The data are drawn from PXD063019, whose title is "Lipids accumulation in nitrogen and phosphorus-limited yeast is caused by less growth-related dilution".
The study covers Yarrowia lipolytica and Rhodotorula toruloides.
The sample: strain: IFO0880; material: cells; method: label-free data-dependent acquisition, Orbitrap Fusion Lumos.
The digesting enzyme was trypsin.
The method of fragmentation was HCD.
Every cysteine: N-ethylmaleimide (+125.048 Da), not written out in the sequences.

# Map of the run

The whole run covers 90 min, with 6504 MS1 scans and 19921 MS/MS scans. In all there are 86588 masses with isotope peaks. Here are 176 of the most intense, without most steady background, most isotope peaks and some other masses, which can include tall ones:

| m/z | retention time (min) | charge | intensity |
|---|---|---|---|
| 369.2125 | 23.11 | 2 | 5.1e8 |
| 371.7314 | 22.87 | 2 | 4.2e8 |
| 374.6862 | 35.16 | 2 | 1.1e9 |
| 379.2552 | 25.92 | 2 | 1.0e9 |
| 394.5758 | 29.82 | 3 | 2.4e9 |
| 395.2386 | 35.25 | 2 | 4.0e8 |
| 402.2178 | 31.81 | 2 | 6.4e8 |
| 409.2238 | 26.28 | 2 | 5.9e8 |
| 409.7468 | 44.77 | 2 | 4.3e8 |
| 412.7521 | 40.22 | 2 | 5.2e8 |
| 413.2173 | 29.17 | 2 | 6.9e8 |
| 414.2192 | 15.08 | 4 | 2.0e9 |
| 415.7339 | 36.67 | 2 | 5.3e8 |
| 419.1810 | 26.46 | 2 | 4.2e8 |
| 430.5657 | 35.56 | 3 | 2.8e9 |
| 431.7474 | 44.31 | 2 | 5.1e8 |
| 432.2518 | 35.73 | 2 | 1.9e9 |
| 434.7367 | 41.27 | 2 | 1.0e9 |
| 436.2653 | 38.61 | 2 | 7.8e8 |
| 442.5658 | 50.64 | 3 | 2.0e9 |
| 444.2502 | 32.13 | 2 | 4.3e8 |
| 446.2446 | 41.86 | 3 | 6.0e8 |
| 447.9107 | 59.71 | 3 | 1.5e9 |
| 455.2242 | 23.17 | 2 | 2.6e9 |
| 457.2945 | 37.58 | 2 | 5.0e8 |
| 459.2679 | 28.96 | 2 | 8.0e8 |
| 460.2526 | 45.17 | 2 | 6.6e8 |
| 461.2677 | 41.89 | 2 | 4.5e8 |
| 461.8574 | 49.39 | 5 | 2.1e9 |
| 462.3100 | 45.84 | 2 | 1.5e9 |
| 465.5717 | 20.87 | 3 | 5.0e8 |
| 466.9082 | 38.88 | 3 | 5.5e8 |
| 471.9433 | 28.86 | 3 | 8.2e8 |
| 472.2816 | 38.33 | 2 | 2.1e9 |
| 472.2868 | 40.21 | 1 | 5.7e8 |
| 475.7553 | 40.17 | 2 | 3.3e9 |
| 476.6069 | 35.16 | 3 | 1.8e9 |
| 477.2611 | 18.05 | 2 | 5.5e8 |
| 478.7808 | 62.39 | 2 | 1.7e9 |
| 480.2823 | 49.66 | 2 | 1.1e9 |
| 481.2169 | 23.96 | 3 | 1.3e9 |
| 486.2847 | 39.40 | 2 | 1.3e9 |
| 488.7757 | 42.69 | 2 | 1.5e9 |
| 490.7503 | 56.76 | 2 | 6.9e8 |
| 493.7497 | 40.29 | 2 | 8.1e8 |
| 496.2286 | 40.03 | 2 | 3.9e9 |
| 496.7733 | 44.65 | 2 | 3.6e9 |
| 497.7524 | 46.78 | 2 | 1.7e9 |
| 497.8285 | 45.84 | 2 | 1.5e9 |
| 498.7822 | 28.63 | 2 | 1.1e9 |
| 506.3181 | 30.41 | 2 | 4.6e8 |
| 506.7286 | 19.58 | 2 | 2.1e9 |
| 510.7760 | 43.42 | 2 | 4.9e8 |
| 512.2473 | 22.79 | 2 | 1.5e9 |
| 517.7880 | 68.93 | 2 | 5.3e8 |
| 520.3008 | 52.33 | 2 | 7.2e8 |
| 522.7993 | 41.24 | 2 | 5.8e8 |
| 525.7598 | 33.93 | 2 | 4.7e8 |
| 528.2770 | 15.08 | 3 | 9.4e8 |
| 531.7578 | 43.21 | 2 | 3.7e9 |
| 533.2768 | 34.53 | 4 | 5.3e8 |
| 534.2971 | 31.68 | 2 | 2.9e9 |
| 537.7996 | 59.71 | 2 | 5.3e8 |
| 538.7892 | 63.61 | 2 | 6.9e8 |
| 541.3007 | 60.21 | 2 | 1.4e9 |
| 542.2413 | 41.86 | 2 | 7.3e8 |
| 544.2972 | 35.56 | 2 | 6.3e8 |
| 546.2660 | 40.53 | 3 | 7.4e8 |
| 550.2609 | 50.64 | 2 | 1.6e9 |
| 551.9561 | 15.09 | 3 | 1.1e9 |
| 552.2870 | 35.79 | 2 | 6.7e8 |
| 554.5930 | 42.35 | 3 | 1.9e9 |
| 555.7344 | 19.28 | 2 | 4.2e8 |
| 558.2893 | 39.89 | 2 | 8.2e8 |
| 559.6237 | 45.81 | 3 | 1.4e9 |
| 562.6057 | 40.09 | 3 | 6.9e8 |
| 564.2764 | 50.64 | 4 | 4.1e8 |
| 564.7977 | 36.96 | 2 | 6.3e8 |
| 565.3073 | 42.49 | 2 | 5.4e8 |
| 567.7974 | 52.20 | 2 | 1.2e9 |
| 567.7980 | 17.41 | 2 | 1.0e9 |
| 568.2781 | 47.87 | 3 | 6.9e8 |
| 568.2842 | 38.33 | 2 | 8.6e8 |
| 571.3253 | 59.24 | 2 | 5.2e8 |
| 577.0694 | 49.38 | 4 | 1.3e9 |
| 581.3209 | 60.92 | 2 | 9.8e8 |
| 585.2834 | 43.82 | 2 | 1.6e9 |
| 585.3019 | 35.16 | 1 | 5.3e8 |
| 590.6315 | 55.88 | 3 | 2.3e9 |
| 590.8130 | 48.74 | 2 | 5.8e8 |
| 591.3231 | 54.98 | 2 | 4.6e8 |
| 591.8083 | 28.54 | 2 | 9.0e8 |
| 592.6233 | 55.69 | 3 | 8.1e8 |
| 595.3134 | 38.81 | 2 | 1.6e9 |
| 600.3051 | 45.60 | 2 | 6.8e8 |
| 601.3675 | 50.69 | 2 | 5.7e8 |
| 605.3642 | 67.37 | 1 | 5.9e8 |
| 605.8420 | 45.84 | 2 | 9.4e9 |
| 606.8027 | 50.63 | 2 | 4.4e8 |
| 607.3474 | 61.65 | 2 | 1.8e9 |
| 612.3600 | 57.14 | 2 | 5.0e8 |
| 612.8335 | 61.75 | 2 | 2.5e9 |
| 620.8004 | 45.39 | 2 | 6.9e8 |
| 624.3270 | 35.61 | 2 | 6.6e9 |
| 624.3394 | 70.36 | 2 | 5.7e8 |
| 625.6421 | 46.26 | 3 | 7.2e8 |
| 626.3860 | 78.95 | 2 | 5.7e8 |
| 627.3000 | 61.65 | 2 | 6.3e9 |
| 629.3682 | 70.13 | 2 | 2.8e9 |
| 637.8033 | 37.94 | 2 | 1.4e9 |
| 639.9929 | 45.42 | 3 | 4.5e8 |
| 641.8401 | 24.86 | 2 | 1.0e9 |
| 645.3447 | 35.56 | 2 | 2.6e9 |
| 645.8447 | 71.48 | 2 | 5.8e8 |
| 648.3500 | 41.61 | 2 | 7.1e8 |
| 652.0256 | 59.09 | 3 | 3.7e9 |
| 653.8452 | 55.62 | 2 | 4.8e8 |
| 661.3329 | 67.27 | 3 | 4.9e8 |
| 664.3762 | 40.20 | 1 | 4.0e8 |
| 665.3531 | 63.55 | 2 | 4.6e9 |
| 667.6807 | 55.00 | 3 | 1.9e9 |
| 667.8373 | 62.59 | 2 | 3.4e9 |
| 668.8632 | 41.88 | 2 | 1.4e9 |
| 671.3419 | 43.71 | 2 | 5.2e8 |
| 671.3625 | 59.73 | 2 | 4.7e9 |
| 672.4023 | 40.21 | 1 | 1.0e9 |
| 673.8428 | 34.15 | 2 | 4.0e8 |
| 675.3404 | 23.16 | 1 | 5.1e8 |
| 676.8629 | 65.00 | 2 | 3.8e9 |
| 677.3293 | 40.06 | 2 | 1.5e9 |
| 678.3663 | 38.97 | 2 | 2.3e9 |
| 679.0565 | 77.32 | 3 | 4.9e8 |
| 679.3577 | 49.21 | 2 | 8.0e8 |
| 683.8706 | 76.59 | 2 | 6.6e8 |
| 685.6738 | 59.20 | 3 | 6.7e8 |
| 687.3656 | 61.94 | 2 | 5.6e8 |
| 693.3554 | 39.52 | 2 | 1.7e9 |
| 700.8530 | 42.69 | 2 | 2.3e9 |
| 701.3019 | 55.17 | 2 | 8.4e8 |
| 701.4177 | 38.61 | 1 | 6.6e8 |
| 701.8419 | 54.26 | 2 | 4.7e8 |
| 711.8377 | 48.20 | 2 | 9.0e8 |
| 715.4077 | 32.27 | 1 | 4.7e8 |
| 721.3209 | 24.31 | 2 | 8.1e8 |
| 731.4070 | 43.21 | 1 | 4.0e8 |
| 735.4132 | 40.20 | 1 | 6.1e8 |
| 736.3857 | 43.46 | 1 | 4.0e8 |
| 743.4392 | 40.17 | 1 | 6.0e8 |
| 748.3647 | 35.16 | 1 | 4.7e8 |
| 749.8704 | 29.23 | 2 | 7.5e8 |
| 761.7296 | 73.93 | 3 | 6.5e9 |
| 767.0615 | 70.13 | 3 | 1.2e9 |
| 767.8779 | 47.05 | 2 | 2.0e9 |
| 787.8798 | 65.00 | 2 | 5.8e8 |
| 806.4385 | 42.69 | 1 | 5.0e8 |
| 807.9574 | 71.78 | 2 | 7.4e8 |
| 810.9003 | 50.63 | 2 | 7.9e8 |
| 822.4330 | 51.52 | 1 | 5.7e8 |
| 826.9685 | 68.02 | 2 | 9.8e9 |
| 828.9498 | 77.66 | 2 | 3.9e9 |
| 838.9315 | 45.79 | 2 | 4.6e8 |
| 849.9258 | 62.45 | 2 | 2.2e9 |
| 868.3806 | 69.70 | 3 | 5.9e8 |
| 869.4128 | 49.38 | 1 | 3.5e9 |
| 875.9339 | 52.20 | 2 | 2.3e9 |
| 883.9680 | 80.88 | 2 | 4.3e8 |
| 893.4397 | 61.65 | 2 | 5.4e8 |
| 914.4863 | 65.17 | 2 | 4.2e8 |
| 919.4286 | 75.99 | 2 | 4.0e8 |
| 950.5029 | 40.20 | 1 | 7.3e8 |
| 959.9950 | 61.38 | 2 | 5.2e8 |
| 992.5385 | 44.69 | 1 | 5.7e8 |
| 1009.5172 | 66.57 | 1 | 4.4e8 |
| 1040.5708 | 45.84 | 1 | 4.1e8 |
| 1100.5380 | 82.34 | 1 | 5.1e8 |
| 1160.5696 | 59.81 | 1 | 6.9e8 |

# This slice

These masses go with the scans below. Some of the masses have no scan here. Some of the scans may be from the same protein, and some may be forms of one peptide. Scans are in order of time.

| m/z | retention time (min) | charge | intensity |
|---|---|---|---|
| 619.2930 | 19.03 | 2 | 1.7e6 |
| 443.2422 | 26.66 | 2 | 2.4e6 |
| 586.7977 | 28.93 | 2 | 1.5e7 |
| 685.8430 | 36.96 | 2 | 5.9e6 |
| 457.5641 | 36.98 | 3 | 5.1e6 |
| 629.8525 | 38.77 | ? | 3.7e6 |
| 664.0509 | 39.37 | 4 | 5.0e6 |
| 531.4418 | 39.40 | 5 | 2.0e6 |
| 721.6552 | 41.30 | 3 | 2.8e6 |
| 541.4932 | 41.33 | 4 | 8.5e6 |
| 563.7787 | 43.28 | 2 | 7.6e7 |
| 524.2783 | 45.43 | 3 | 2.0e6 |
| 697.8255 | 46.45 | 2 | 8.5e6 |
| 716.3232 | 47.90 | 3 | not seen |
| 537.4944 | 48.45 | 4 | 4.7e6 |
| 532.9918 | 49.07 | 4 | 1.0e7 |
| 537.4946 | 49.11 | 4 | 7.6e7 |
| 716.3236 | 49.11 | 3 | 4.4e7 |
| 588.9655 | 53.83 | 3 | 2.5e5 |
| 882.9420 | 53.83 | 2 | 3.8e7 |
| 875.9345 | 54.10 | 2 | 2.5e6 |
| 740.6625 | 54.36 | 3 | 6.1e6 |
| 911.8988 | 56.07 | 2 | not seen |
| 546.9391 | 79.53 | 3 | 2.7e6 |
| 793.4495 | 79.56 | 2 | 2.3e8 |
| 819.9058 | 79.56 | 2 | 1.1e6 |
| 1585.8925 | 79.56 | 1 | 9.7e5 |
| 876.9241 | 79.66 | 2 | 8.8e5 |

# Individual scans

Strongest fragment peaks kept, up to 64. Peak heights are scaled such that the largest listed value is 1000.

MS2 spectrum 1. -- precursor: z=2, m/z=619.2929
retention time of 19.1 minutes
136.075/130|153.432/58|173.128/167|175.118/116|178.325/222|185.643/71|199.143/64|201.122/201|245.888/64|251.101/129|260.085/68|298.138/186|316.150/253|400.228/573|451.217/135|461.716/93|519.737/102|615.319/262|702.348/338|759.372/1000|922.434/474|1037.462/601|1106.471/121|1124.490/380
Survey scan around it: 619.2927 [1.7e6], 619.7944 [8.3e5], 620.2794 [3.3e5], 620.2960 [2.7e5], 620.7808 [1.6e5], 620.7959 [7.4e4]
First choice: LSDYGSSQPQR (confidence 99%)
From: Coronin (RHTO0S_03e07602g, A0A061AMA5)
Peak annotations:
- y7, 759.372
- y9, 1037.462
- y3, 400.228
- y8, 922.434
- y10, 1124.490
- y6, 702.348
- y5, 615.319
- b3, 316.150
- b2, 201.122
- b3-H2O, 298.138
- a2, 173.128
- imm. Y, 136.075
- y10-H2O, 1106.471
- y1, 175.118
- y8++, 461.716

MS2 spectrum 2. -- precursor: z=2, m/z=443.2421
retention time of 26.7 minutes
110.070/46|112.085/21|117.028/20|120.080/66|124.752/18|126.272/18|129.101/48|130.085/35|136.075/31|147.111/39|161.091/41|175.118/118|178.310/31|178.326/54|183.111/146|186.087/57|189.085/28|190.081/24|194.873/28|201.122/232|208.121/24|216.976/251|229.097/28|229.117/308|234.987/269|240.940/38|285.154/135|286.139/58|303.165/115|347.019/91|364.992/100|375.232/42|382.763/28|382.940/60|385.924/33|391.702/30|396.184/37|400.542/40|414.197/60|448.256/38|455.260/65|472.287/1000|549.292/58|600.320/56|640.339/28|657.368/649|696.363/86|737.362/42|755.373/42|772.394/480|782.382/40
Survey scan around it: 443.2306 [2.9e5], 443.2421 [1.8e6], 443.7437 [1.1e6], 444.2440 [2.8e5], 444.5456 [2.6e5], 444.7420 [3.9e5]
First choice: LDGQPSIR (confidence 99%)
From: RRM domain-containing protein (FGENESH: predicted gene_2.77, A0A0K3C8T3)
Peak annotations:
- y4, 472.287
- y6, 657.368
- y7, 772.394
- b2, 229.117
- a2, 201.122
- y1, 175.118
- y4-NH3, 455.260
- b4, 414.197
- b3, 286.139
- int. GQ, 186.087
- y7-NH3, 755.373
- y3, 375.232
- b4-H2O, 396.184
- y6-NH3, 640.339
- imm. R-NH3, 112.085

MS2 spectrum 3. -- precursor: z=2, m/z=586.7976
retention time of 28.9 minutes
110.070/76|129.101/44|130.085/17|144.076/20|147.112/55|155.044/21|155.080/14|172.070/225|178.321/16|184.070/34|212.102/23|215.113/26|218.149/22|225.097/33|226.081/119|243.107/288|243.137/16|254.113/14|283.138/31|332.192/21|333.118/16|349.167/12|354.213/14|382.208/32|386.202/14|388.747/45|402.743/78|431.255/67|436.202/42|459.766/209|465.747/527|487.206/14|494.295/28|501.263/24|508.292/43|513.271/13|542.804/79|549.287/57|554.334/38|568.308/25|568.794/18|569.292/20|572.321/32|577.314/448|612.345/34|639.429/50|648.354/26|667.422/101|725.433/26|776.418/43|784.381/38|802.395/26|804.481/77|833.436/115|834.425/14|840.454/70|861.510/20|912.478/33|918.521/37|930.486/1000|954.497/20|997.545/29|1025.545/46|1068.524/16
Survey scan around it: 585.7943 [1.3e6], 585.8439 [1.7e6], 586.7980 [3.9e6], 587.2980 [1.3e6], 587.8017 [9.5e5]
First choice: NGAPGGAVLSSDK (confidence 99%)
From: RHTO0S06e06612g1_1 (RHTO0S_06e06612g, A0A061B2B0)
Peak annotations:
- y10, 930.486
- y10++, 465.747
- b3, 243.107
- b2, 172.070
- b3-NH3, 226.081
- y9, 833.436
- y5, 549.287
- y1, 147.112
- y1-H2O, 129.101
- y8, 776.418
- y4, 436.202
- b3-H2O, 225.097
- y10-H2O, 912.478
- int. PGGAV, 382.208
- int. GAPG, 283.138
- y6, 648.354
- a3, 215.113
- y11++, 501.263
- int. PGG, 212.102
- b2-NH3, 155.044
- a2, 144.076
- y1-NH3, 130.085
- int. PG, 155.080
- y3, 349.167

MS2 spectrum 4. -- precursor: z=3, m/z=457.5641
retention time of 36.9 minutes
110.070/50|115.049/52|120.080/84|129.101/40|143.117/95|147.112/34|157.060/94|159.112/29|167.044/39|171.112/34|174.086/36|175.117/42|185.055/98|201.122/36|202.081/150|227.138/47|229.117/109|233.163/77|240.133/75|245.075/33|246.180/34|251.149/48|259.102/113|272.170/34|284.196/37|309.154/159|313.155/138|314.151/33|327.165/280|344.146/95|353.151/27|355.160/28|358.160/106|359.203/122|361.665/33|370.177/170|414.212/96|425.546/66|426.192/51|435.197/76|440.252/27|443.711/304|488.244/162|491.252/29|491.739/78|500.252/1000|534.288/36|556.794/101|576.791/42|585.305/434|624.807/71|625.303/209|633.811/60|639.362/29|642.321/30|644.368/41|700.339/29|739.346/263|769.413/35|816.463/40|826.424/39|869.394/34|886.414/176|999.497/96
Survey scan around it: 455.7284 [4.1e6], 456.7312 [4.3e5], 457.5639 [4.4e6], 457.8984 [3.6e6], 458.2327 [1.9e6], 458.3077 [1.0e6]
First choice: SNGILFNHESPR (confidence 99%)
From: GDP-mannose 4,6 dehydratase (AAT19DRAFT_10989, A0A2S9ZYL1)
Peak annotations:
- y8++, 500.252
- y10++, 585.305
- y7++, 443.711
- y6, 739.346
- y5, 625.303
- y7, 886.414
- y6++, 370.177
- y4, 488.244
- b2, 202.081
- y5++, 313.155
- y3, 359.203
- b3, 259.102
- y9++, 556.794
- b2-NH3, 185.055
- y8, 999.497
- int. GI-CO, 143.117
- imm. F, 120.080
- y8-NH3++, 491.739
- y7-NH3++, 435.197
- y11-NH3++, 633.811
- imm. H, 110.070
- y10-NH3++, 576.791
- y1, 175.117
- int. GIL, 284.196
- a2, 174.086
- y2, 272.170
- y7-NH3, 869.394
- int. GI, 171.112
- y6-NH3++, 361.665
- y11++, 642.321
- y8-H2O++, 491.252
- b4-NH3, 355.160

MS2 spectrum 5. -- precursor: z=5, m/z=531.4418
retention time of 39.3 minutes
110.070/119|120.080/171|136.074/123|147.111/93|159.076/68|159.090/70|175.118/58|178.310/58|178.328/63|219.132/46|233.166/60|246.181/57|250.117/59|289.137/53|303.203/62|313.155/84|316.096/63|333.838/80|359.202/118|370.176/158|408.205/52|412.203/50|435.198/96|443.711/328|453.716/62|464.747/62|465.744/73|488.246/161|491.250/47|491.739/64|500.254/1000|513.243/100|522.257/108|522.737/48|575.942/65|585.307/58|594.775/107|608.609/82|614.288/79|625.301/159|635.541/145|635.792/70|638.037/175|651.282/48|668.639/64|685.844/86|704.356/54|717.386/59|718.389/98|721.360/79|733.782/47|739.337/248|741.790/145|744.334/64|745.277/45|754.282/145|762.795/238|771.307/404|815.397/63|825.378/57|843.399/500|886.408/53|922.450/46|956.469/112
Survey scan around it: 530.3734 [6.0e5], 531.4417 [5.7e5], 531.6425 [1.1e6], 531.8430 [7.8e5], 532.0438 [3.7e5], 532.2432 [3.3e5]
Relative to scan 4, the neutral mass is about 1282.50 Da heavier. Shared peaks include scan 4's y5, y5++, y6, y6++, y7, y7++, y8++ and y10++.
First choice: NYRESYDM(+15.99)HASNGILFNHESPR (confidence 99%)
From: GDP-mannose 4,6 dehydratase (AAT19DRAFT_10989, A0A2S9ZYL1)
Peak annotations:
- y8++, 500.254
- b13++, 771.307
- y7++, 443.711
- y6, 739.337
- b13-NH3++, 762.795
- imm. F, 120.080
- y4, 488.246
- y5, 625.301
- y6++, 370.176
- imm. Y, 136.074
- imm. H, 110.070
- y3, 359.202
- y7-NH3++, 435.198
- y12++, 685.844
- y5++, 313.155
- y8+++, 333.838
- y13++, 721.360
- y16+++, 614.288
- int. AS, 159.076
- y15+++, 575.942
- y17+++, 668.639
- y8-NH3++, 491.739
- a2, 250.117
- y10++, 585.307
- y1, 175.118
- y7, 886.408
- b12-H2O++, 733.782
- y8-H2O++, 491.250

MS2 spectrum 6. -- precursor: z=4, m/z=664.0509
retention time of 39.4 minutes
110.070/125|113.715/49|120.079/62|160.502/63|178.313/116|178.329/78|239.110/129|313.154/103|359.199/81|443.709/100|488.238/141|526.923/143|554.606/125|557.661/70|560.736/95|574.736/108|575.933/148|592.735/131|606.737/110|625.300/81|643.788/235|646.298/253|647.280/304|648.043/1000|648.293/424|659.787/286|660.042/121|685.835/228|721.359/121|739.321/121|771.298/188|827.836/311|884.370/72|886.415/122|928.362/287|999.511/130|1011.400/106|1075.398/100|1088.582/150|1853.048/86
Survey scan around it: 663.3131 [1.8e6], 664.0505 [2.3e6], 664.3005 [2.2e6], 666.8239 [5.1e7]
The same neutral mass as scan 5, in a different charge state and at about the same time. Shared peaks include scan 5's y4, y5, y5++, y7, y7++, y12++, y13++ and y15+++.
First choice: NYRESYDM(+15.99)HASNGILFNHESPR (confidence 90%)
From: GDP-mannose 4,6 dehydratase (AAT19DRAFT_10989, A0A2S9ZYL1)
Peak annotations:
- precursor-CH4SO++++, 648.043
- precursor-CH4SO++++ isotope, 648.293
- b14++, 827.836
- b7, 928.362
- precursor-NH3++++, 659.787
- y12++, 685.835
- b13++, 771.298
- y15+++, 575.933
- y14+++, 526.923
- y4, 488.238
- y8, 999.511
- imm. H, 110.070
- y7, 886.415
- y13++, 721.359
- precursor-NH3++++ isotope, 660.042
- b9++, 606.737
- b8-CH4SO, 1011.400
- y5++, 313.154
- b8, 1075.398
- y7++, 443.709
- y5, 625.300
- y3, 359.199
- b15++, 884.370
- imm. F, 120.079

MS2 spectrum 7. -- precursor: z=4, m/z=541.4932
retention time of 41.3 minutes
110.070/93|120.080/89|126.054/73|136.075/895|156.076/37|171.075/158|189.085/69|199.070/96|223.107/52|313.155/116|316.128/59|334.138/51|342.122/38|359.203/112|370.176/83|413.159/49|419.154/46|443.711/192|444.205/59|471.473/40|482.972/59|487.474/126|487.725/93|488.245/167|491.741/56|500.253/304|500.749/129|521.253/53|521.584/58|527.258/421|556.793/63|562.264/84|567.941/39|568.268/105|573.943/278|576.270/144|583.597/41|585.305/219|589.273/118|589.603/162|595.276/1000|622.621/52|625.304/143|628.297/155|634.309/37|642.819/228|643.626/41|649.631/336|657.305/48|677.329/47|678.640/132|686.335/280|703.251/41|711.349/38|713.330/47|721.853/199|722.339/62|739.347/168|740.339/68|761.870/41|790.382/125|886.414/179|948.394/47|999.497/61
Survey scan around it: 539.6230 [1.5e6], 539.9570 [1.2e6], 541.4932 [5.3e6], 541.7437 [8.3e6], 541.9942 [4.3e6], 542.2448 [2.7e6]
Relative to scan 4, the neutral mass is about 792.27 Da heavier. The peaks in common include that scan's y6, y6++, y7, y7++, y8, y8++, y9++ and y10++.
First choice: ESYGM(+15.99)HASN(+0.98)GILFNHESPR (confidence 90%); alternatively ESYGMH(+15.99)ASN(+0.98)GILFNHESPR (confidence 5%)
From: a variant or close relative of GDP-mannose 4,6 dehydratase (AAT19DRAFT_10989, A0A2S9ZYL1)
Peak annotations for the leading candidate:
- y16+++, 595.276
- imm. Y, 136.075
- y14+++, 527.258
- y17+++, 649.631
- y8++, 500.253
- y12++, 686.335
- y11++, 642.819
- y10++, 585.305
- y13++, 721.853
- y7++, 443.711
- y7, 886.414
- y6, 739.347
- y4, 488.245
- y15+++, 576.270
- y5, 625.304
- y18+++, 678.640
- y17++++, 487.474
- y14++, 790.382
- y5++, 313.155
- y3, 359.203
- b2-H2O, 199.070
- imm. H, 110.070
- y17++++ isotope, 487.725
- imm. F, 120.080
- y6++, 370.176
- a2, 189.085
- y9++, 556.793
- y8, 999.497
- y8-NH3++, 491.741
- int. GM(+15.99)HA, 413.159
- y12-H2O++, 677.329
- b4-H2O, 419.154
- b6-H2O, 703.251
- int. GM(+15.99)H, 342.122
- y11-NH3++, 634.309

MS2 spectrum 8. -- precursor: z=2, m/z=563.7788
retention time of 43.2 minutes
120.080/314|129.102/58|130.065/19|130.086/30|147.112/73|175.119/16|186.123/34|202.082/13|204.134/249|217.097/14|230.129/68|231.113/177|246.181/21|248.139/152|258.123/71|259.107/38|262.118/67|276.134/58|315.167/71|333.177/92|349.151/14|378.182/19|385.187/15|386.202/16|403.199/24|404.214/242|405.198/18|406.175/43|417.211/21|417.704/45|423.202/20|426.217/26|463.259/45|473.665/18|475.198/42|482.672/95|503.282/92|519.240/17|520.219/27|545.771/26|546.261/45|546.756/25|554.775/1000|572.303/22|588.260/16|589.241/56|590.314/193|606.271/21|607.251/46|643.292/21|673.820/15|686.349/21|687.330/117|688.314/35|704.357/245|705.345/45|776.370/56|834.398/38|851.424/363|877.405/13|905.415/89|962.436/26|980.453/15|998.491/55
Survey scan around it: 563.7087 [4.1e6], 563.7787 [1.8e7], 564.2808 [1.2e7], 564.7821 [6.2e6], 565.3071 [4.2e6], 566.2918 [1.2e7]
First choice: QFFNSVAEGK (confidence 99%)
From: 26S proteasome subunit RPN7-domain containing protein (FGENESH: predicted gene_17.28, A0A0K3CNX9)
Peak annotations:
- precursor-H2O++, 554.775
- y8, 851.424
- imm. F, 120.080
- y2, 204.134
- y7, 704.357
- y4, 404.214
- y6, 590.314
- a2, 248.139
- y7-NH3, 687.330
- y5, 503.282
- y3, 333.177
- b8-H2O, 905.415
- y1, 147.112
- y3-H2O, 315.167
- b2-H2O, 258.123
- int. FN, 262.118
- b2, 276.134
- y1-H2O, 129.102
- b7-H2O, 776.370
- y9, 998.491
- b5-NH3, 607.251
- y8-NH3++, 417.704
- b3-NH3, 406.175
- y8-NH3, 834.398
- b2-NH3, 259.107
- y2-H2O, 186.123
- y1-NH3, 130.086
- b4-NH3, 520.219
- b9-H2O, 962.436
- y8++, 426.217
- y6-H2O, 572.303
- b5-H2O, 606.271
- y7-H2O, 686.349
- y8-H2O++, 417.211
- b3, 423.202
- b4-H2O, 519.240
- y4-H2O, 386.202
- b9, 980.453
- int. FNS, 349.151
- int. NS, 202.082

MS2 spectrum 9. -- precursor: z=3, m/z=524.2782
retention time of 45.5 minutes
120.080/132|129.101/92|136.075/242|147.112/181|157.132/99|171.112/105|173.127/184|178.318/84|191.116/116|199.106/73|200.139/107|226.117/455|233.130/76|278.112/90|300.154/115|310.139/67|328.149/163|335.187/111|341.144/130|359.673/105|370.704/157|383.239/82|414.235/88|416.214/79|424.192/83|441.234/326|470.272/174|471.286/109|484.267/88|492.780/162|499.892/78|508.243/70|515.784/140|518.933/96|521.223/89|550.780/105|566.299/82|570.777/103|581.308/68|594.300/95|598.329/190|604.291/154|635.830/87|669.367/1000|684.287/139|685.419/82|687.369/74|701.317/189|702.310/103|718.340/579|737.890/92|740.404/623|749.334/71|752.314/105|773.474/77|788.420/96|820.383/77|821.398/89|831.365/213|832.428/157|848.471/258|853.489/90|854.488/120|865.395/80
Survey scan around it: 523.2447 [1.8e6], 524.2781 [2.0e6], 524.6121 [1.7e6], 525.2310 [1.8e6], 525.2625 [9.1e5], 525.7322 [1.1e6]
First choice: PTEIYNLAAQSHVK (confidence 99%)
From: GDP-mannose 4,6 dehydratase (AAT19DRAFT_10989, A0A2S9ZYL1)
Peak annotations:
- y6, 669.367
- y7, 740.404
- b6, 718.340
- b4, 441.234
- imm. Y, 136.075
- y5, 598.329
- b6-NH3, 701.317
- y1, 147.112
- y4, 470.272
- b3, 328.149
- y7++, 370.704
- b5, 604.291
- a3, 300.154
- y6++, 335.187
- a2, 171.112
- y1-H2O, 129.101
- y8, 853.489
- int. YN, 278.112
- y9++, 484.267
- int. AQSH, 424.192
- y3, 383.239
- b2, 199.106
- y5-NH3, 581.308
- b3-H2O, 310.139

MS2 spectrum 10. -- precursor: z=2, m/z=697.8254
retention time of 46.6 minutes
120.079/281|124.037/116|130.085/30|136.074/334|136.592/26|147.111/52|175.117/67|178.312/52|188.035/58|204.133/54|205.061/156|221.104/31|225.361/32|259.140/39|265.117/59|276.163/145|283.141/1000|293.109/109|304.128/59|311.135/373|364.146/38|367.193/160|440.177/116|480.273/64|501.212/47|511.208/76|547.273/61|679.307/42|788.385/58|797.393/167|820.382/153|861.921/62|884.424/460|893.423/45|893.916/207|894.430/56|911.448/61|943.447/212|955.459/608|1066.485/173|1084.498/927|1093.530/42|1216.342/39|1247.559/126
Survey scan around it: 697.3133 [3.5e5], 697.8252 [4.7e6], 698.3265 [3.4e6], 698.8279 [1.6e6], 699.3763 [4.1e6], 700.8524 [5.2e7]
First choice: FYQ(+0.98)ASTSELYGK (confidence 99%)
From: GDP-mannose 4,6 dehydratase (AAT19DRAFT_10989, A0A2S9ZYL1)
Peak annotations:
- a2, 283.141
- y10, 1084.498
- y9, 955.459
- y8, 884.424
- b2, 311.135
- imm. Y, 136.074
- imm. F, 120.079
- y10-H2O, 1066.485
- y7, 797.393
- y3, 367.193
- y11, 1247.559
- b3, 440.177
- int. YQ(+0.98), 293.109
- b4, 511.208
- y4, 480.273
- int. YQ(+0.98)-CO, 265.117
- y2, 204.133
- y1, 147.111
- int. YQ(+0.98)A, 364.146
- y1-NH3, 130.085

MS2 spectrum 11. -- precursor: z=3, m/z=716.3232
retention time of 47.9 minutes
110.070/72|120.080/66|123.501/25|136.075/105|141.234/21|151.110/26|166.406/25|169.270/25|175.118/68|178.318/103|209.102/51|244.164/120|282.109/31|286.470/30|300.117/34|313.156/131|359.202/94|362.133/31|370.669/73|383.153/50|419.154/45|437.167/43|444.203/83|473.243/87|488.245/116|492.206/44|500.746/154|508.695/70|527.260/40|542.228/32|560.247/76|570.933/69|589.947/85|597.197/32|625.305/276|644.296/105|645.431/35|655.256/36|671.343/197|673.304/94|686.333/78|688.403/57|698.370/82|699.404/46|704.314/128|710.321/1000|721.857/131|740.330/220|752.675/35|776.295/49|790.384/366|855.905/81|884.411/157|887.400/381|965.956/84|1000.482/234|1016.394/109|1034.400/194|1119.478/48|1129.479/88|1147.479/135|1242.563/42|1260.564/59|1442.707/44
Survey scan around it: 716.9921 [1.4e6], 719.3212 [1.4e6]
Relative to scan 7, the neutral mass is about 16.00 Da lighter. Recurring here: scan 7's y3, y4, y5, y5++, y12++, y13++ and y14++. Shifted by that mass, divided by the ion's charge: scan 7's y16+++ to 589.947, y17+++ to 644.296.
First choice: ESYGMHASNGILFN(+0.98)HESPR (confidence 99%)
From: a variant or close relative of GDP-mannose 4,6 dehydratase (AAT19DRAFT_10989, A0A2S9ZYL1)
Peak annotations:
- precursor-H2O+++, 710.321
- y7, 887.400
- y14++, 790.384
- y5, 625.305
- y8, 1000.482
- y6, 740.330
- b10, 1034.400
- y16++, 884.411
- y8++, 500.746
- b11, 1147.479
- y5++, 313.156
- y13++, 721.857
- b13++, 704.314
- y4, 488.245
- b10-H2O, 1016.394
- y17+++, 644.296
- imm. Y, 136.075
- y3, 359.202
- b11-H2O, 1129.479
- y16+++, 589.947
- y17++, 965.956
- y7++, 444.203
- y15++, 855.905
- y12++, 686.333
- y6++, 370.669
- imm. H, 110.070
- b10-H2O++, 508.695
- y1, 175.118
- imm. F, 120.080
- b12, 1260.564
- int. HA, 209.102
- b7, 776.295
- b4-H2O, 419.154
- y13, 1442.707
- b4, 437.167
- b12-H2O, 1242.563
- b3-H2O, 362.133

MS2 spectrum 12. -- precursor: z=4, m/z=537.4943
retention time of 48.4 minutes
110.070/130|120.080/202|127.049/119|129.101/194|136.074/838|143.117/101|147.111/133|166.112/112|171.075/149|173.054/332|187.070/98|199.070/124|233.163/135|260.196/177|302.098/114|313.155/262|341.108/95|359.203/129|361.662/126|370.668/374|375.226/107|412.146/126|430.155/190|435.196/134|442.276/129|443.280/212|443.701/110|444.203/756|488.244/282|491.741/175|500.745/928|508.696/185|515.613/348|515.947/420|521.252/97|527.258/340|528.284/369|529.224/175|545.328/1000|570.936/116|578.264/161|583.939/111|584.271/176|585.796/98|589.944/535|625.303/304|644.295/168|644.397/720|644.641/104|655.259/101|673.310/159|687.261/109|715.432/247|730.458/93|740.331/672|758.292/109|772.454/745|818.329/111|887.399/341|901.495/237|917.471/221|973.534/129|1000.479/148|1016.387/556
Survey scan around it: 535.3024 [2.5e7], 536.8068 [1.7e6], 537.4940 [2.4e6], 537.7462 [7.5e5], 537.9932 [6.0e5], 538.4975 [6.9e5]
The same neutral mass as scan 11, in a different charge state and at about the same time. The peaks in common include that scan's y6, y6++, y7, y7++, y8, y8++, y16+++ and y17+++.
First choice: ESYGMHASNGILFN(+0.98)HESPR (confidence 99%)
From: a variant or close relative of GDP-mannose 4,6 dehydratase (AAT19DRAFT_10989, A0A2S9ZYL1)
Peak annotations:
- y8++, 500.745
- imm. Y, 136.074
- y7++, 444.203
- y6, 740.331
- b10-H2O, 1016.387
- y16+++, 589.944
- y6++, 370.668
- y7, 887.399
- y14+++, 527.258
- y5, 625.303
- y4, 488.244
- y5++, 313.155
- imm. F, 120.080
- b10-H2O++, 508.696
- y8-H2O++, 491.741
- y17+++, 644.295
- y18+++, 673.310
- y8, 1000.479
- y7-H2O++, 435.196
- imm. H, 110.070
- y3, 359.203
- y6-H2O++, 361.662
- b2-H2O, 199.070
- y15+++, 570.936
- b7-H2O, 758.292
- y10++, 585.796

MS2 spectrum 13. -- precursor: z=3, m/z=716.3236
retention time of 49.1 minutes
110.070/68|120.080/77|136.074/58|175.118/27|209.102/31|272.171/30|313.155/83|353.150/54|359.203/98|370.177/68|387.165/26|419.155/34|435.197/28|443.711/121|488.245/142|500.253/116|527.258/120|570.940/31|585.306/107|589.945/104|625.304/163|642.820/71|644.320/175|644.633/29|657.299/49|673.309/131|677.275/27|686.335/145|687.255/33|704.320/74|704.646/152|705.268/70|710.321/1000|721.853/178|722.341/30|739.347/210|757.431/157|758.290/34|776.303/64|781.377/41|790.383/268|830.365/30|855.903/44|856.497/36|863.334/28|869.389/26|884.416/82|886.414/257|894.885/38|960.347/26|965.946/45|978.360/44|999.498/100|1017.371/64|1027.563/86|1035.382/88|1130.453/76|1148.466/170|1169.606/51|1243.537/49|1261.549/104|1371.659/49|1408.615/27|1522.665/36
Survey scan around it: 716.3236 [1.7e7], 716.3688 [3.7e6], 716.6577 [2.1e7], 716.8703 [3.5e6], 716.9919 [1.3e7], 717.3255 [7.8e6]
The same neutral mass as scan 12, at another charge. A modification may sit on another residue here, which would move the fragments between the two sites. Shared peaks include scan 12's y3, y4, y5, y5++, y16+++ and y18+++.
First choice: ESYGMHASN(+0.98)GILFNHESPR (confidence 99%)
From: a variant or close relative of GDP-mannose 4,6 dehydratase (AAT19DRAFT_10989, A0A2S9ZYL1)
Peak annotations:
- precursor-H2O+++, 710.321
- y14++, 790.383
- y7, 886.414
- y6, 739.347
- y13++, 721.853
- b11, 1148.466
- y5, 625.304
- y12++, 686.335
- y4, 488.245
- y18+++, 673.309
- y7++, 443.711
- y8++, 500.253
- y10++, 585.306
- b12, 1261.549
- y16+++, 589.945
- y8, 999.498
- y3, 359.203
- b10, 1035.382
- y5++, 313.155
- y16++, 884.416
- imm. F, 120.080
- b11-H2O, 1130.453
- y11++, 642.820
- b6, 705.268
- y6++, 370.177
- imm. H, 110.070
- b7, 776.303
- b10-H2O, 1017.371
- imm. Y, 136.074
- y10, 1169.606
- b12-H2O, 1243.537
- y12, 1371.659
- y17++, 965.946
- b9, 978.360
- y15++, 855.903
- y14-H2O++, 781.377
- b16++, 894.885
- b14, 1522.665
- b4-H2O, 419.155
- b7-H2O, 758.290
- b6-H2O, 687.255
- int. HA, 209.102
- b15++, 830.365
- y2, 272.171
- y7-NH3++, 435.197
- b8, 863.334
- a6, 677.275
- b13, 1408.615
- y1, 175.118
- y7-NH3, 869.389
- b9-H2O, 960.347

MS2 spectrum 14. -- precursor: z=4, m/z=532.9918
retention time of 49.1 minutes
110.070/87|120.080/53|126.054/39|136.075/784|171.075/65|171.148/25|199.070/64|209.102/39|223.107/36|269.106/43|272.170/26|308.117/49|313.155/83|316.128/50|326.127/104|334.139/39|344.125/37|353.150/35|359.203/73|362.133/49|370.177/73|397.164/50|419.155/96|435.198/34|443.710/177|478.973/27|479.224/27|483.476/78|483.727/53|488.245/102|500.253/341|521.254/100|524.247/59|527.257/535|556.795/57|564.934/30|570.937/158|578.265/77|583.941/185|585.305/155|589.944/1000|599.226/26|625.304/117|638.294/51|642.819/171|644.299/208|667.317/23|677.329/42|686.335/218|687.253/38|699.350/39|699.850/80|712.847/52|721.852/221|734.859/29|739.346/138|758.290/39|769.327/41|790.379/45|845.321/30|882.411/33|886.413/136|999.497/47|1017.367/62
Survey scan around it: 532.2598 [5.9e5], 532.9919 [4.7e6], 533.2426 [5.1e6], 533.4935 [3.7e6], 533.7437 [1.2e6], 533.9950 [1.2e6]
Relative to scan 11, the neutral mass is about 18.01 Da lighter. Recurring here: scan 11's y3, y4, y5 and y5++. Moved by the same mass, divided by the ion's charge: scan 11's y12++ to 677.329, y13++ to 712.847, y16+++ to 583.941, y17+++ to 638.294.
First choice: ESYGMHASN(-17.03)GILFNHESPR (confidence 75%)
From: a variant or close relative of GDP-mannose 4,6 dehydratase (AAT19DRAFT_10989, A0A2S9ZYL1), if the peptide is right
Peak annotations:
- imm. Y, 136.075
- y8++, 500.253
- y16+++, 583.941
- y7++, 443.710
- y10++, 585.305
- y6, 739.346
- y7, 886.413
- y5, 625.304
- int. GMH, 326.127
- y4, 488.245
- y14+++, 521.254
- b4-H2O, 419.155
- imm. H, 110.070
- y5++, 313.155
- y6++, 370.177
- y3, 359.203
- b2-H2O, 199.070
- b10, 1017.367
- y9++, 556.795
- imm. F, 120.080
- y13++, 712.847
- y17+++, 638.294
- int. GMHA, 397.164
- b3-H2O, 362.133
- y8, 999.497
- int. MH, 269.106
- y12++, 677.329
- int. HA, 209.102
- b7-H2O, 758.290
- b6-H2O, 687.253
- y7-NH3++, 435.198
- y15+++, 564.934
- b8-H2O, 845.321
- y17++++, 478.973
- y17++++ isotope, 479.224
- y2, 272.170

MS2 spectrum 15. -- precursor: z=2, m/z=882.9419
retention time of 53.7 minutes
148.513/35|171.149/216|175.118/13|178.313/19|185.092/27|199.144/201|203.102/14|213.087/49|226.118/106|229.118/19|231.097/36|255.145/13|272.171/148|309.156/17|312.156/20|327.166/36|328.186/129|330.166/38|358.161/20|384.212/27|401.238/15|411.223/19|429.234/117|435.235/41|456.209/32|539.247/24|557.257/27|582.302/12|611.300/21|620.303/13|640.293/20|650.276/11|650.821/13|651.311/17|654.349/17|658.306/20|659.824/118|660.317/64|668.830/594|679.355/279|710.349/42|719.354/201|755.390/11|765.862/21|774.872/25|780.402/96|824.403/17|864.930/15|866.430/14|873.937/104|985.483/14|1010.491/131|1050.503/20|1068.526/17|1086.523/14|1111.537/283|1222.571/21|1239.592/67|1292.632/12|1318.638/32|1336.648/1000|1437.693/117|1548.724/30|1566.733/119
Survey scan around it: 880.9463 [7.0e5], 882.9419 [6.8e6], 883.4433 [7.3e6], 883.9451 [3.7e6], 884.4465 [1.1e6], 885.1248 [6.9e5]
First choice: VVETPQTETTPFYPR (confidence 99%)
From: a variant or close relative of GDP-mannose 4,6 dehydratase (AAT19DRAFT_10989, A0A2S9ZYL1)
Peak annotations:
- y11, 1336.648
- y11++, 668.830
- y9, 1111.537
- y5, 679.355
- a2, 171.149
- b2, 199.144
- y12++, 719.354
- y2, 272.171
- y8, 1010.491
- b3, 328.186
- y13, 1566.733
- y11-H2O++, 659.824
- y12, 1437.693
- b4, 429.234
- int. PQ, 226.118
- precursor-H2O++, 873.937
- y6, 780.402
- y10, 1239.592
- y11-NH3++, 660.317
- int. ET-H2O, 213.087
- y12-H2O++, 710.349
- y3, 435.235
- int. VET, 330.166
- int. TPQ, 327.166
- int. ET, 231.097
- int. ETPQ, 456.209
- y11-H2O, 1318.638
- y13-H2O, 1548.724
- int. PQTET, 557.257
- int. TT-H2O, 185.092
- y13-H2O++, 774.872
- y10-H2O++, 611.300
- y10-NH3, 1222.571
- int. PQTETT, 658.306
- int. VET-H2O, 312.156
- int. VE, 229.118
- b4-H2O, 411.223
- b10-H2O, 1068.526
- int. TPQ-H2O, 309.156
- y14-H2O++, 824.403
- b6, 654.349
- a4, 401.238
- int. TT, 203.102
- b8-H2O, 866.430
- b9, 985.483
- b10, 1086.523
- y10++, 620.303
- y2-NH3, 255.145
- y1, 175.118
- y4, 582.302
- b7, 755.390

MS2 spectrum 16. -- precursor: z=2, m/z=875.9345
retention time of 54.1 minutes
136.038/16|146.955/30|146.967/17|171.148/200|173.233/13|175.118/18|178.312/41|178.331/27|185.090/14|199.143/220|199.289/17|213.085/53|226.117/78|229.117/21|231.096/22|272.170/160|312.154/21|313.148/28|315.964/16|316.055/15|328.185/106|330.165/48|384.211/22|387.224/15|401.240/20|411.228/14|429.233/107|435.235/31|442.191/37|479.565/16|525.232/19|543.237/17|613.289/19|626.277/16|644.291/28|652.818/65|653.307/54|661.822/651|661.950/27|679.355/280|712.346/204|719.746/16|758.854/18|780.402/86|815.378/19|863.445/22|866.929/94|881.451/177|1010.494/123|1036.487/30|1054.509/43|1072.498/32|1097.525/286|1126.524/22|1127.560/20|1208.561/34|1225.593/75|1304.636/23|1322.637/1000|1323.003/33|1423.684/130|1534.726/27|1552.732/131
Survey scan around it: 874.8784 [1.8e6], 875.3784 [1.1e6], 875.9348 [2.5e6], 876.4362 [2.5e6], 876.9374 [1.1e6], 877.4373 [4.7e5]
First choice: VVETPQSETTPFYPR (confidence 99%)
From: GDP-mannose 4,6 dehydratase (AAT19DRAFT_10989, A0A2S9ZYL1)
Peak annotations:
- y11, 1322.637
- y11++, 661.822
- y9, 1097.525
- y5, 679.355
- b2, 199.143
- y12++, 712.346
- a2, 171.148
- y7, 881.451
- y2, 272.170
- y13, 1552.732
- y12, 1423.684
- y8, 1010.494
- b4, 429.233
- b3, 328.185
- precursor-H2O++, 866.929
- y6, 780.402
- int. PQ, 226.117
- y10, 1225.593
- y11-H2O++, 652.818
- y11-NH3++, 653.307
- int. ET-H2O, 213.085
- int. VET, 330.165
- b10-H2O, 1054.509
- int. PQSE, 442.191
- y10-NH3, 1208.561
- y3, 435.235
- int. PQSETT, 644.291
- int. PQS, 313.148
- y13-H2O, 1534.726
- y11-H2O, 1304.636
- int. ET, 231.096
- y7-H2O, 863.445
- int. VET-H2O, 312.154
- int. VE, 229.117
- a4, 401.240
- y10++, 613.289
- y1, 175.118
- int. PQSET, 543.237

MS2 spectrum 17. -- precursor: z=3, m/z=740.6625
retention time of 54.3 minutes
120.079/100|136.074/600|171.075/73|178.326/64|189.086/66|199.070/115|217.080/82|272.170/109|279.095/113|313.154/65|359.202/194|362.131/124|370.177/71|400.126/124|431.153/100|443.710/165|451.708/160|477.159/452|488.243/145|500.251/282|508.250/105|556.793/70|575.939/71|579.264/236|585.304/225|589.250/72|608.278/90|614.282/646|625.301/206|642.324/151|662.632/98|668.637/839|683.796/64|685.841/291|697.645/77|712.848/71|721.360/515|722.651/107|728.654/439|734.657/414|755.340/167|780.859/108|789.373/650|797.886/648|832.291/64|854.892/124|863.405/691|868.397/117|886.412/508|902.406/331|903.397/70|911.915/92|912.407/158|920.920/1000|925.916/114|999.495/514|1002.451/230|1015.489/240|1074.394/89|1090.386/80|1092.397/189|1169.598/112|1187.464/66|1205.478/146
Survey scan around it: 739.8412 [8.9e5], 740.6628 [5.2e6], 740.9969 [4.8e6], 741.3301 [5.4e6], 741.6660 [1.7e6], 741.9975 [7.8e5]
Compared with scan 5, this peptide measures about 433.21 Da lighter. The peaks in common include that scan's y7, y7++, y8++, y10++, y12++, y13++, y16+++ and y17+++.
First choice: ESYDM(+15.99)HASNGILFNHESPR (confidence 90%); alternatively ESYDMH(+15.99)ASNGILFNHESPR (confidence 10%)
From: GDP-mannose 4,6 dehydratase (AAT19DRAFT_10989, A0A2S9ZYL1)
Peak annotations for the leading candidate:
- y16++, 920.920
- y17+++, 668.637
- y15++, 863.405
- y16+++, 614.282
- imm. Y, 136.074
- y13++, 721.360
- y8, 999.495
- y7, 886.412
- b4-H2O, 477.159
- precursor-H2O+++, 734.657
- y12++, 685.841
- y8++, 500.251
- y17++, 1002.451
- y10++, 585.304
- y5, 625.301
- y3, 359.202
- y7++, 443.710
- y16-NH3++, 912.407
- y11++, 642.324
- y4, 488.243
- b3-H2O, 362.131
- int. DM(+15.99)H, 400.126
- y15-NH3++, 854.892
- y7-H2O, 868.397
- b2-H2O, 199.070
- int. YD, 279.095
- y10, 1169.598
- y2, 272.170
- imm. F, 120.079
- y16-H2O++, 911.915
- y5-NH3, 608.278
- b2, 217.080
- b10-H2O, 1090.386
- y18+++, 697.645
- y13-NH3++, 712.848
- y6++, 370.177
- y9++, 556.793
- a2, 189.086
- y5++, 313.154
- b7-H2O, 832.291

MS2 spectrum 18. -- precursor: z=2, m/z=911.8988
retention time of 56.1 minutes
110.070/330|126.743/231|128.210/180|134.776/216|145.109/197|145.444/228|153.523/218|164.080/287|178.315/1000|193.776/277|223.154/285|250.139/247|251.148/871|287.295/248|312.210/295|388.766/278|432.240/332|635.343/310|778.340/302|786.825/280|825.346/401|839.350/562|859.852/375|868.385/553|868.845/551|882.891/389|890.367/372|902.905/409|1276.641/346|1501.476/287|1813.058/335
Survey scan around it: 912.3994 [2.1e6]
First choice: unidentified

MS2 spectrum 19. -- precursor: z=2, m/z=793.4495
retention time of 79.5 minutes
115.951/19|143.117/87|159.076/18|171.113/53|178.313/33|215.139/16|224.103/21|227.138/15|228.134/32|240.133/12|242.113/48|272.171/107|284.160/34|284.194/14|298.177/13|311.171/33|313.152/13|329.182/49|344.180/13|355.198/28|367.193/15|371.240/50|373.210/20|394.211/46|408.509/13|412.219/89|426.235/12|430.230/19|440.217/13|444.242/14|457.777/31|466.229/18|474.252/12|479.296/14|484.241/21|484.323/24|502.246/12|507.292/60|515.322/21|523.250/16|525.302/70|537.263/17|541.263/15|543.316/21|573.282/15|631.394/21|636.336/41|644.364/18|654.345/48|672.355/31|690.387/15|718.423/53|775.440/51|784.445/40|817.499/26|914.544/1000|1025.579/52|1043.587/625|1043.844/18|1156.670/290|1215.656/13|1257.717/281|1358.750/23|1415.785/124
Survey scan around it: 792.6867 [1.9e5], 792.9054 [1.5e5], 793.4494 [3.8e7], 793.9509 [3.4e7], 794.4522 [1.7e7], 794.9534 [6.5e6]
First choice: AVGTTIEPVSFIVPR (confidence 99%)
From: Coronin (RHTO0S_03e07602g, A0A061AMA5)
Peak annotations:
- y8, 914.544
- y9, 1043.587
- y10, 1156.670
- y11, 1257.717
- y13, 1415.785
- y2, 272.171
- b5-H2O, 412.219
- a2, 143.117
- b6-H2O, 525.302
- y6, 718.423
- b2, 171.113
- y9-H2O, 1025.579
- y3, 371.240
- b4, 329.182
- b7-H2O, 654.345
- precursor-H2O++, 784.445
- int. PVS, 284.160
- b4-H2O, 311.171
- b3, 228.134
- y8++, 457.777
- b7, 672.355
- y7, 817.499
- y4, 484.323
- b6, 543.316
- y5, 631.394
- int. GTTI, 373.210
- b5, 430.230
- int. GT, 159.076
- a7, 644.364
- int. TI, 215.139
- b12, 1215.656
- int. TIE, 344.180

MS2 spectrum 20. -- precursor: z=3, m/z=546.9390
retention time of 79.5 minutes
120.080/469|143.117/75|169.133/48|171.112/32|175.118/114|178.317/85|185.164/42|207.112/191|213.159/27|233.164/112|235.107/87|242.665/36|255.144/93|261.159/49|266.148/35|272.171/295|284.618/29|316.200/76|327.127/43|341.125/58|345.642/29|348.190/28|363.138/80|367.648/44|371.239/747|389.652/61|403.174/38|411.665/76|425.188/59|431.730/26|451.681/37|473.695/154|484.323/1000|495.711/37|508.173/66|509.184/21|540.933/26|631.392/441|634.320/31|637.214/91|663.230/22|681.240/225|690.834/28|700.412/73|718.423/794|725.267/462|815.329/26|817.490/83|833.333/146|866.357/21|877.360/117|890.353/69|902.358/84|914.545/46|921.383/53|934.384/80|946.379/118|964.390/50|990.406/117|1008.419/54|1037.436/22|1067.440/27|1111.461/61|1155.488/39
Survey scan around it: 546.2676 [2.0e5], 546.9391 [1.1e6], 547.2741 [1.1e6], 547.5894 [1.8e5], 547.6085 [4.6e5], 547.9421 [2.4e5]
Compared with scan 19, this peptide measures about 52.91 Da heavier. The peaks in common include that scan's b2, y2, y3, y4, y5, y6, y7 and y8. Shifted by that mass: scan 19's b7 to 725.267.
First choice: AVGTTIEPVSFIVPR + an iron(III) ion in place of three protons (+52.911 Da) (site open) (confidence 90%)
From: Coronin (RHTO0S_03e07602g, A0A061AMA5)
Peak annotations:
- y4, 484.323
- y6, 718.423
- y3, 371.239
- imm. F, 120.080
- b7, 725.267
- y5, 631.392
- y2, 272.171
- int. SF-CO, 207.112
- b10-H2O, 990.406
- y1, 175.118
- int. FI-CO, 233.164
- y2-NH3, 255.144
- int. SF, 235.107
- y7, 817.490
- y5++, 316.200
- a2, 143.117
- y6-H2O, 700.412
- b10, 1008.419
- b9, 921.383
- int. FI, 261.159
- y8, 914.545
- int. IV-CO, 185.164
- b11, 1155.488
- y4++, 242.665
- b2, 171.112
- int. SFI, 348.190
- int. IV, 213.159
- precursor-H2O+++, 540.933

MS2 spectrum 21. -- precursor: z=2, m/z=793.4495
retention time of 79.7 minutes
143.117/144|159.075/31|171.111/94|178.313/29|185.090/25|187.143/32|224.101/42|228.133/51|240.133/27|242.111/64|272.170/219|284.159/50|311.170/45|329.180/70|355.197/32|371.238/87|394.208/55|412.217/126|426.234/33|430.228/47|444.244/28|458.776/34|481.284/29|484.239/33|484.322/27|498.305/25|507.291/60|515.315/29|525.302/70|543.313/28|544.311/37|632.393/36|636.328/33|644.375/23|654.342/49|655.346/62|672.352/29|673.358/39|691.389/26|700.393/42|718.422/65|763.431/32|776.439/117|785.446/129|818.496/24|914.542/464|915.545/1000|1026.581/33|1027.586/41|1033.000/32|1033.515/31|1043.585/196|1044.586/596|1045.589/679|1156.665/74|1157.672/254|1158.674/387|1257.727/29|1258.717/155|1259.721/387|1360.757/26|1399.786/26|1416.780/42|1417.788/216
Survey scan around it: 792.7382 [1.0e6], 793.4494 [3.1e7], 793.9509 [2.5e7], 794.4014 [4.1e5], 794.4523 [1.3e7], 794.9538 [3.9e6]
The same precursor as scan 19 and at about the same time. Shared peaks include that scan's b7, y2, y3, y4, y6, y8, y9 and y10.
First choice: AVGTTIEPVSFIVPR (confidence 99%)
From: Coronin (RHTO0S_03e07602g, A0A061AMA5)
Peak annotations:
- y8, 914.542
- y2, 272.170
- y9, 1043.585
- a2, 143.117
- b5-H2O, 412.217
- b2, 171.111
- y3, 371.238
- y10, 1156.665
- b4, 329.180
- b6-H2O, 525.302
- y6, 718.422
- b3, 228.133
- int. PVS, 284.159
- b7-H2O, 654.342
- b5, 430.228
- b4-H2O, 311.170
- int. PVSFI, 544.311
- b7, 672.352
- a6, 515.315
- b6, 543.313
- y4, 484.322

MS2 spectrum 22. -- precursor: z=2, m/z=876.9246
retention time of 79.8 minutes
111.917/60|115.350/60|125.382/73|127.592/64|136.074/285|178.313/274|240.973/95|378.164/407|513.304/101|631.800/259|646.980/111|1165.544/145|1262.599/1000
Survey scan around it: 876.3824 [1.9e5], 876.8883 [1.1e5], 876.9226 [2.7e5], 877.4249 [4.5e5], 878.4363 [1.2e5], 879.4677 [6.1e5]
First choice: VDYLPADFTDNDLVR (confidence 60%)
From: RRM domain-containing protein (FGENESH: predicted gene_2.77, A0A0K3C8T3), if the peptide is right
Peak annotations:
- y11, 1262.599
- b3, 378.164
- imm. Y, 136.074
- y11++, 631.800
- y10, 1165.544

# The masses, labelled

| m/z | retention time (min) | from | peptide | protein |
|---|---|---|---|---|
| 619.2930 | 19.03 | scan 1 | LSDYGSSQPQR | Coronin (A0A061AMA5) |
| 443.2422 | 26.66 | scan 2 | LDGQPSIR | RRM domain-containing protein (A0A0K3C8T3) |
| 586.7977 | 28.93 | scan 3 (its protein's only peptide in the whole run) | NGAPGGAVLSSDK | RHTO0S06e06612g1_1 (A0A061B2B0) (rests on one peptide) |
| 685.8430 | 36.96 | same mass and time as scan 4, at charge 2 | SNGILFNHESPR | GDP-mannose 4,6 dehydratase (A0A2S9ZYL1) |
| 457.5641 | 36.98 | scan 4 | SNGILFNHESPR | GDP-mannose 4,6 dehydratase (A0A2S9ZYL1) |
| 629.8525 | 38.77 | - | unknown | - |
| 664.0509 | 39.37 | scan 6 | NYRESYDM(+15.99)HASNGILFNHESPR | GDP-mannose 4,6 dehydratase (A0A2S9ZYL1) |
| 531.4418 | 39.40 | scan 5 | NYRESYDM(+15.99)HASNGILFNHESPR | GDP-mannose 4,6 dehydratase (A0A2S9ZYL1) |
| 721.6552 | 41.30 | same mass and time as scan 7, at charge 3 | ESYGM(+15.99)HASN(+0.98)GILFNHESPR (site uncertain) | a variant or close relative of GDP-mannose 4,6 dehydratase (A0A2S9ZYL1) |
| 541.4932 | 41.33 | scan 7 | ESYGM(+15.99)HASN(+0.98)GILFNHESPR (site uncertain) | a variant or close relative of GDP-mannose 4,6 dehydratase (A0A2S9ZYL1) |
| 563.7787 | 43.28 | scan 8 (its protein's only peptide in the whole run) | QFFNSVAEGK | 26S proteasome subunit RPN7-domain containing protein (A0A0K3CNX9) (rests on one peptide) |
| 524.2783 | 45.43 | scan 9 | PTEIYNLAAQSHVK | GDP-mannose 4,6 dehydratase (A0A2S9ZYL1) |
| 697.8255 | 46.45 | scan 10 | FYQ(+0.98)ASTSELYGK | GDP-mannose 4,6 dehydratase (A0A2S9ZYL1) |
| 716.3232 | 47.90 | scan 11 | ESYGMHASNGILFN(+0.98)HESPR | a variant or close relative of GDP-mannose 4,6 dehydratase (A0A2S9ZYL1) |
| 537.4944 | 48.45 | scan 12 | ESYGMHASNGILFN(+0.98)HESPR | a variant or close relative of GDP-mannose 4,6 dehydratase (A0A2S9ZYL1) |
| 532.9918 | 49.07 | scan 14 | ESYGMHASN(-17.03)GILFNHESPR (uncertain) | a variant or close relative of GDP-mannose 4,6 dehydratase (A0A2S9ZYL1), if the peptide is right |
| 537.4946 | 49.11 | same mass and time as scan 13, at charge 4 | ESYGMHASN(+0.98)GILFNHESPR | a variant or close relative of GDP-mannose 4,6 dehydratase (A0A2S9ZYL1) |
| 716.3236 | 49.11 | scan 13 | ESYGMHASN(+0.98)GILFNHESPR | a variant or close relative of GDP-mannose 4,6 dehydratase (A0A2S9ZYL1) |
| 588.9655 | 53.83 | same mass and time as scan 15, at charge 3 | VVETPQTETTPFYPR | a variant or close relative of GDP-mannose 4,6 dehydratase (A0A2S9ZYL1) |
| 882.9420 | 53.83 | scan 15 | VVETPQTETTPFYPR | a variant or close relative of GDP-mannose 4,6 dehydratase (A0A2S9ZYL1) |
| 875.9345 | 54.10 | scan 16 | VVETPQSETTPFYPR | GDP-mannose 4,6 dehydratase (A0A2S9ZYL1) |
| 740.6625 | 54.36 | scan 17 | ESYDM(+15.99)HASNGILFNHESPR (site uncertain) | GDP-mannose 4,6 dehydratase (A0A2S9ZYL1) |
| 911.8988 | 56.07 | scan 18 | unknown | - |
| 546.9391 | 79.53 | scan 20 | AVGTTIEPVSFIVPR with an iron(III) ion in place of three protons (+52.911 Da) (unlocalised) | Coronin (A0A061AMA5) |
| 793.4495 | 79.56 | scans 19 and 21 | AVGTTIEPVSFIVPR | Coronin (A0A061AMA5) |
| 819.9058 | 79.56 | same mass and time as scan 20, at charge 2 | AVGTTIEPVSFIVPR + an iron(III) ion in place of three protons (+52.911 Da) (site open) | Coronin (A0A061AMA5) |
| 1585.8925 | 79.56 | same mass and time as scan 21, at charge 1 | AVGTTIEPVSFIVPR | Coronin (A0A061AMA5) |
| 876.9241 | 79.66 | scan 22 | VDYLPADFTDNDLVR (uncertain) | RRM domain-containing protein (A0A0K3C8T3), if the peptide is right |

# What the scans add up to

- Scans 1, 19, 20 and 21: 2 peptides of Coronin (RHTO0S_03e07602g, A0A061AMA5). These scans cover residues 311-321 and 344-358 of its 525 residues.
- Scans 4, 5, 6, 7, 9, 10, 11, 12, 13, 15, 16 and 17: 8 peptides of GDP-mannose 4,6 dehydratase (AAT19DRAFT_10989, A0A2S9ZYL1) or of its close relatives. Scan 14 may belong here too.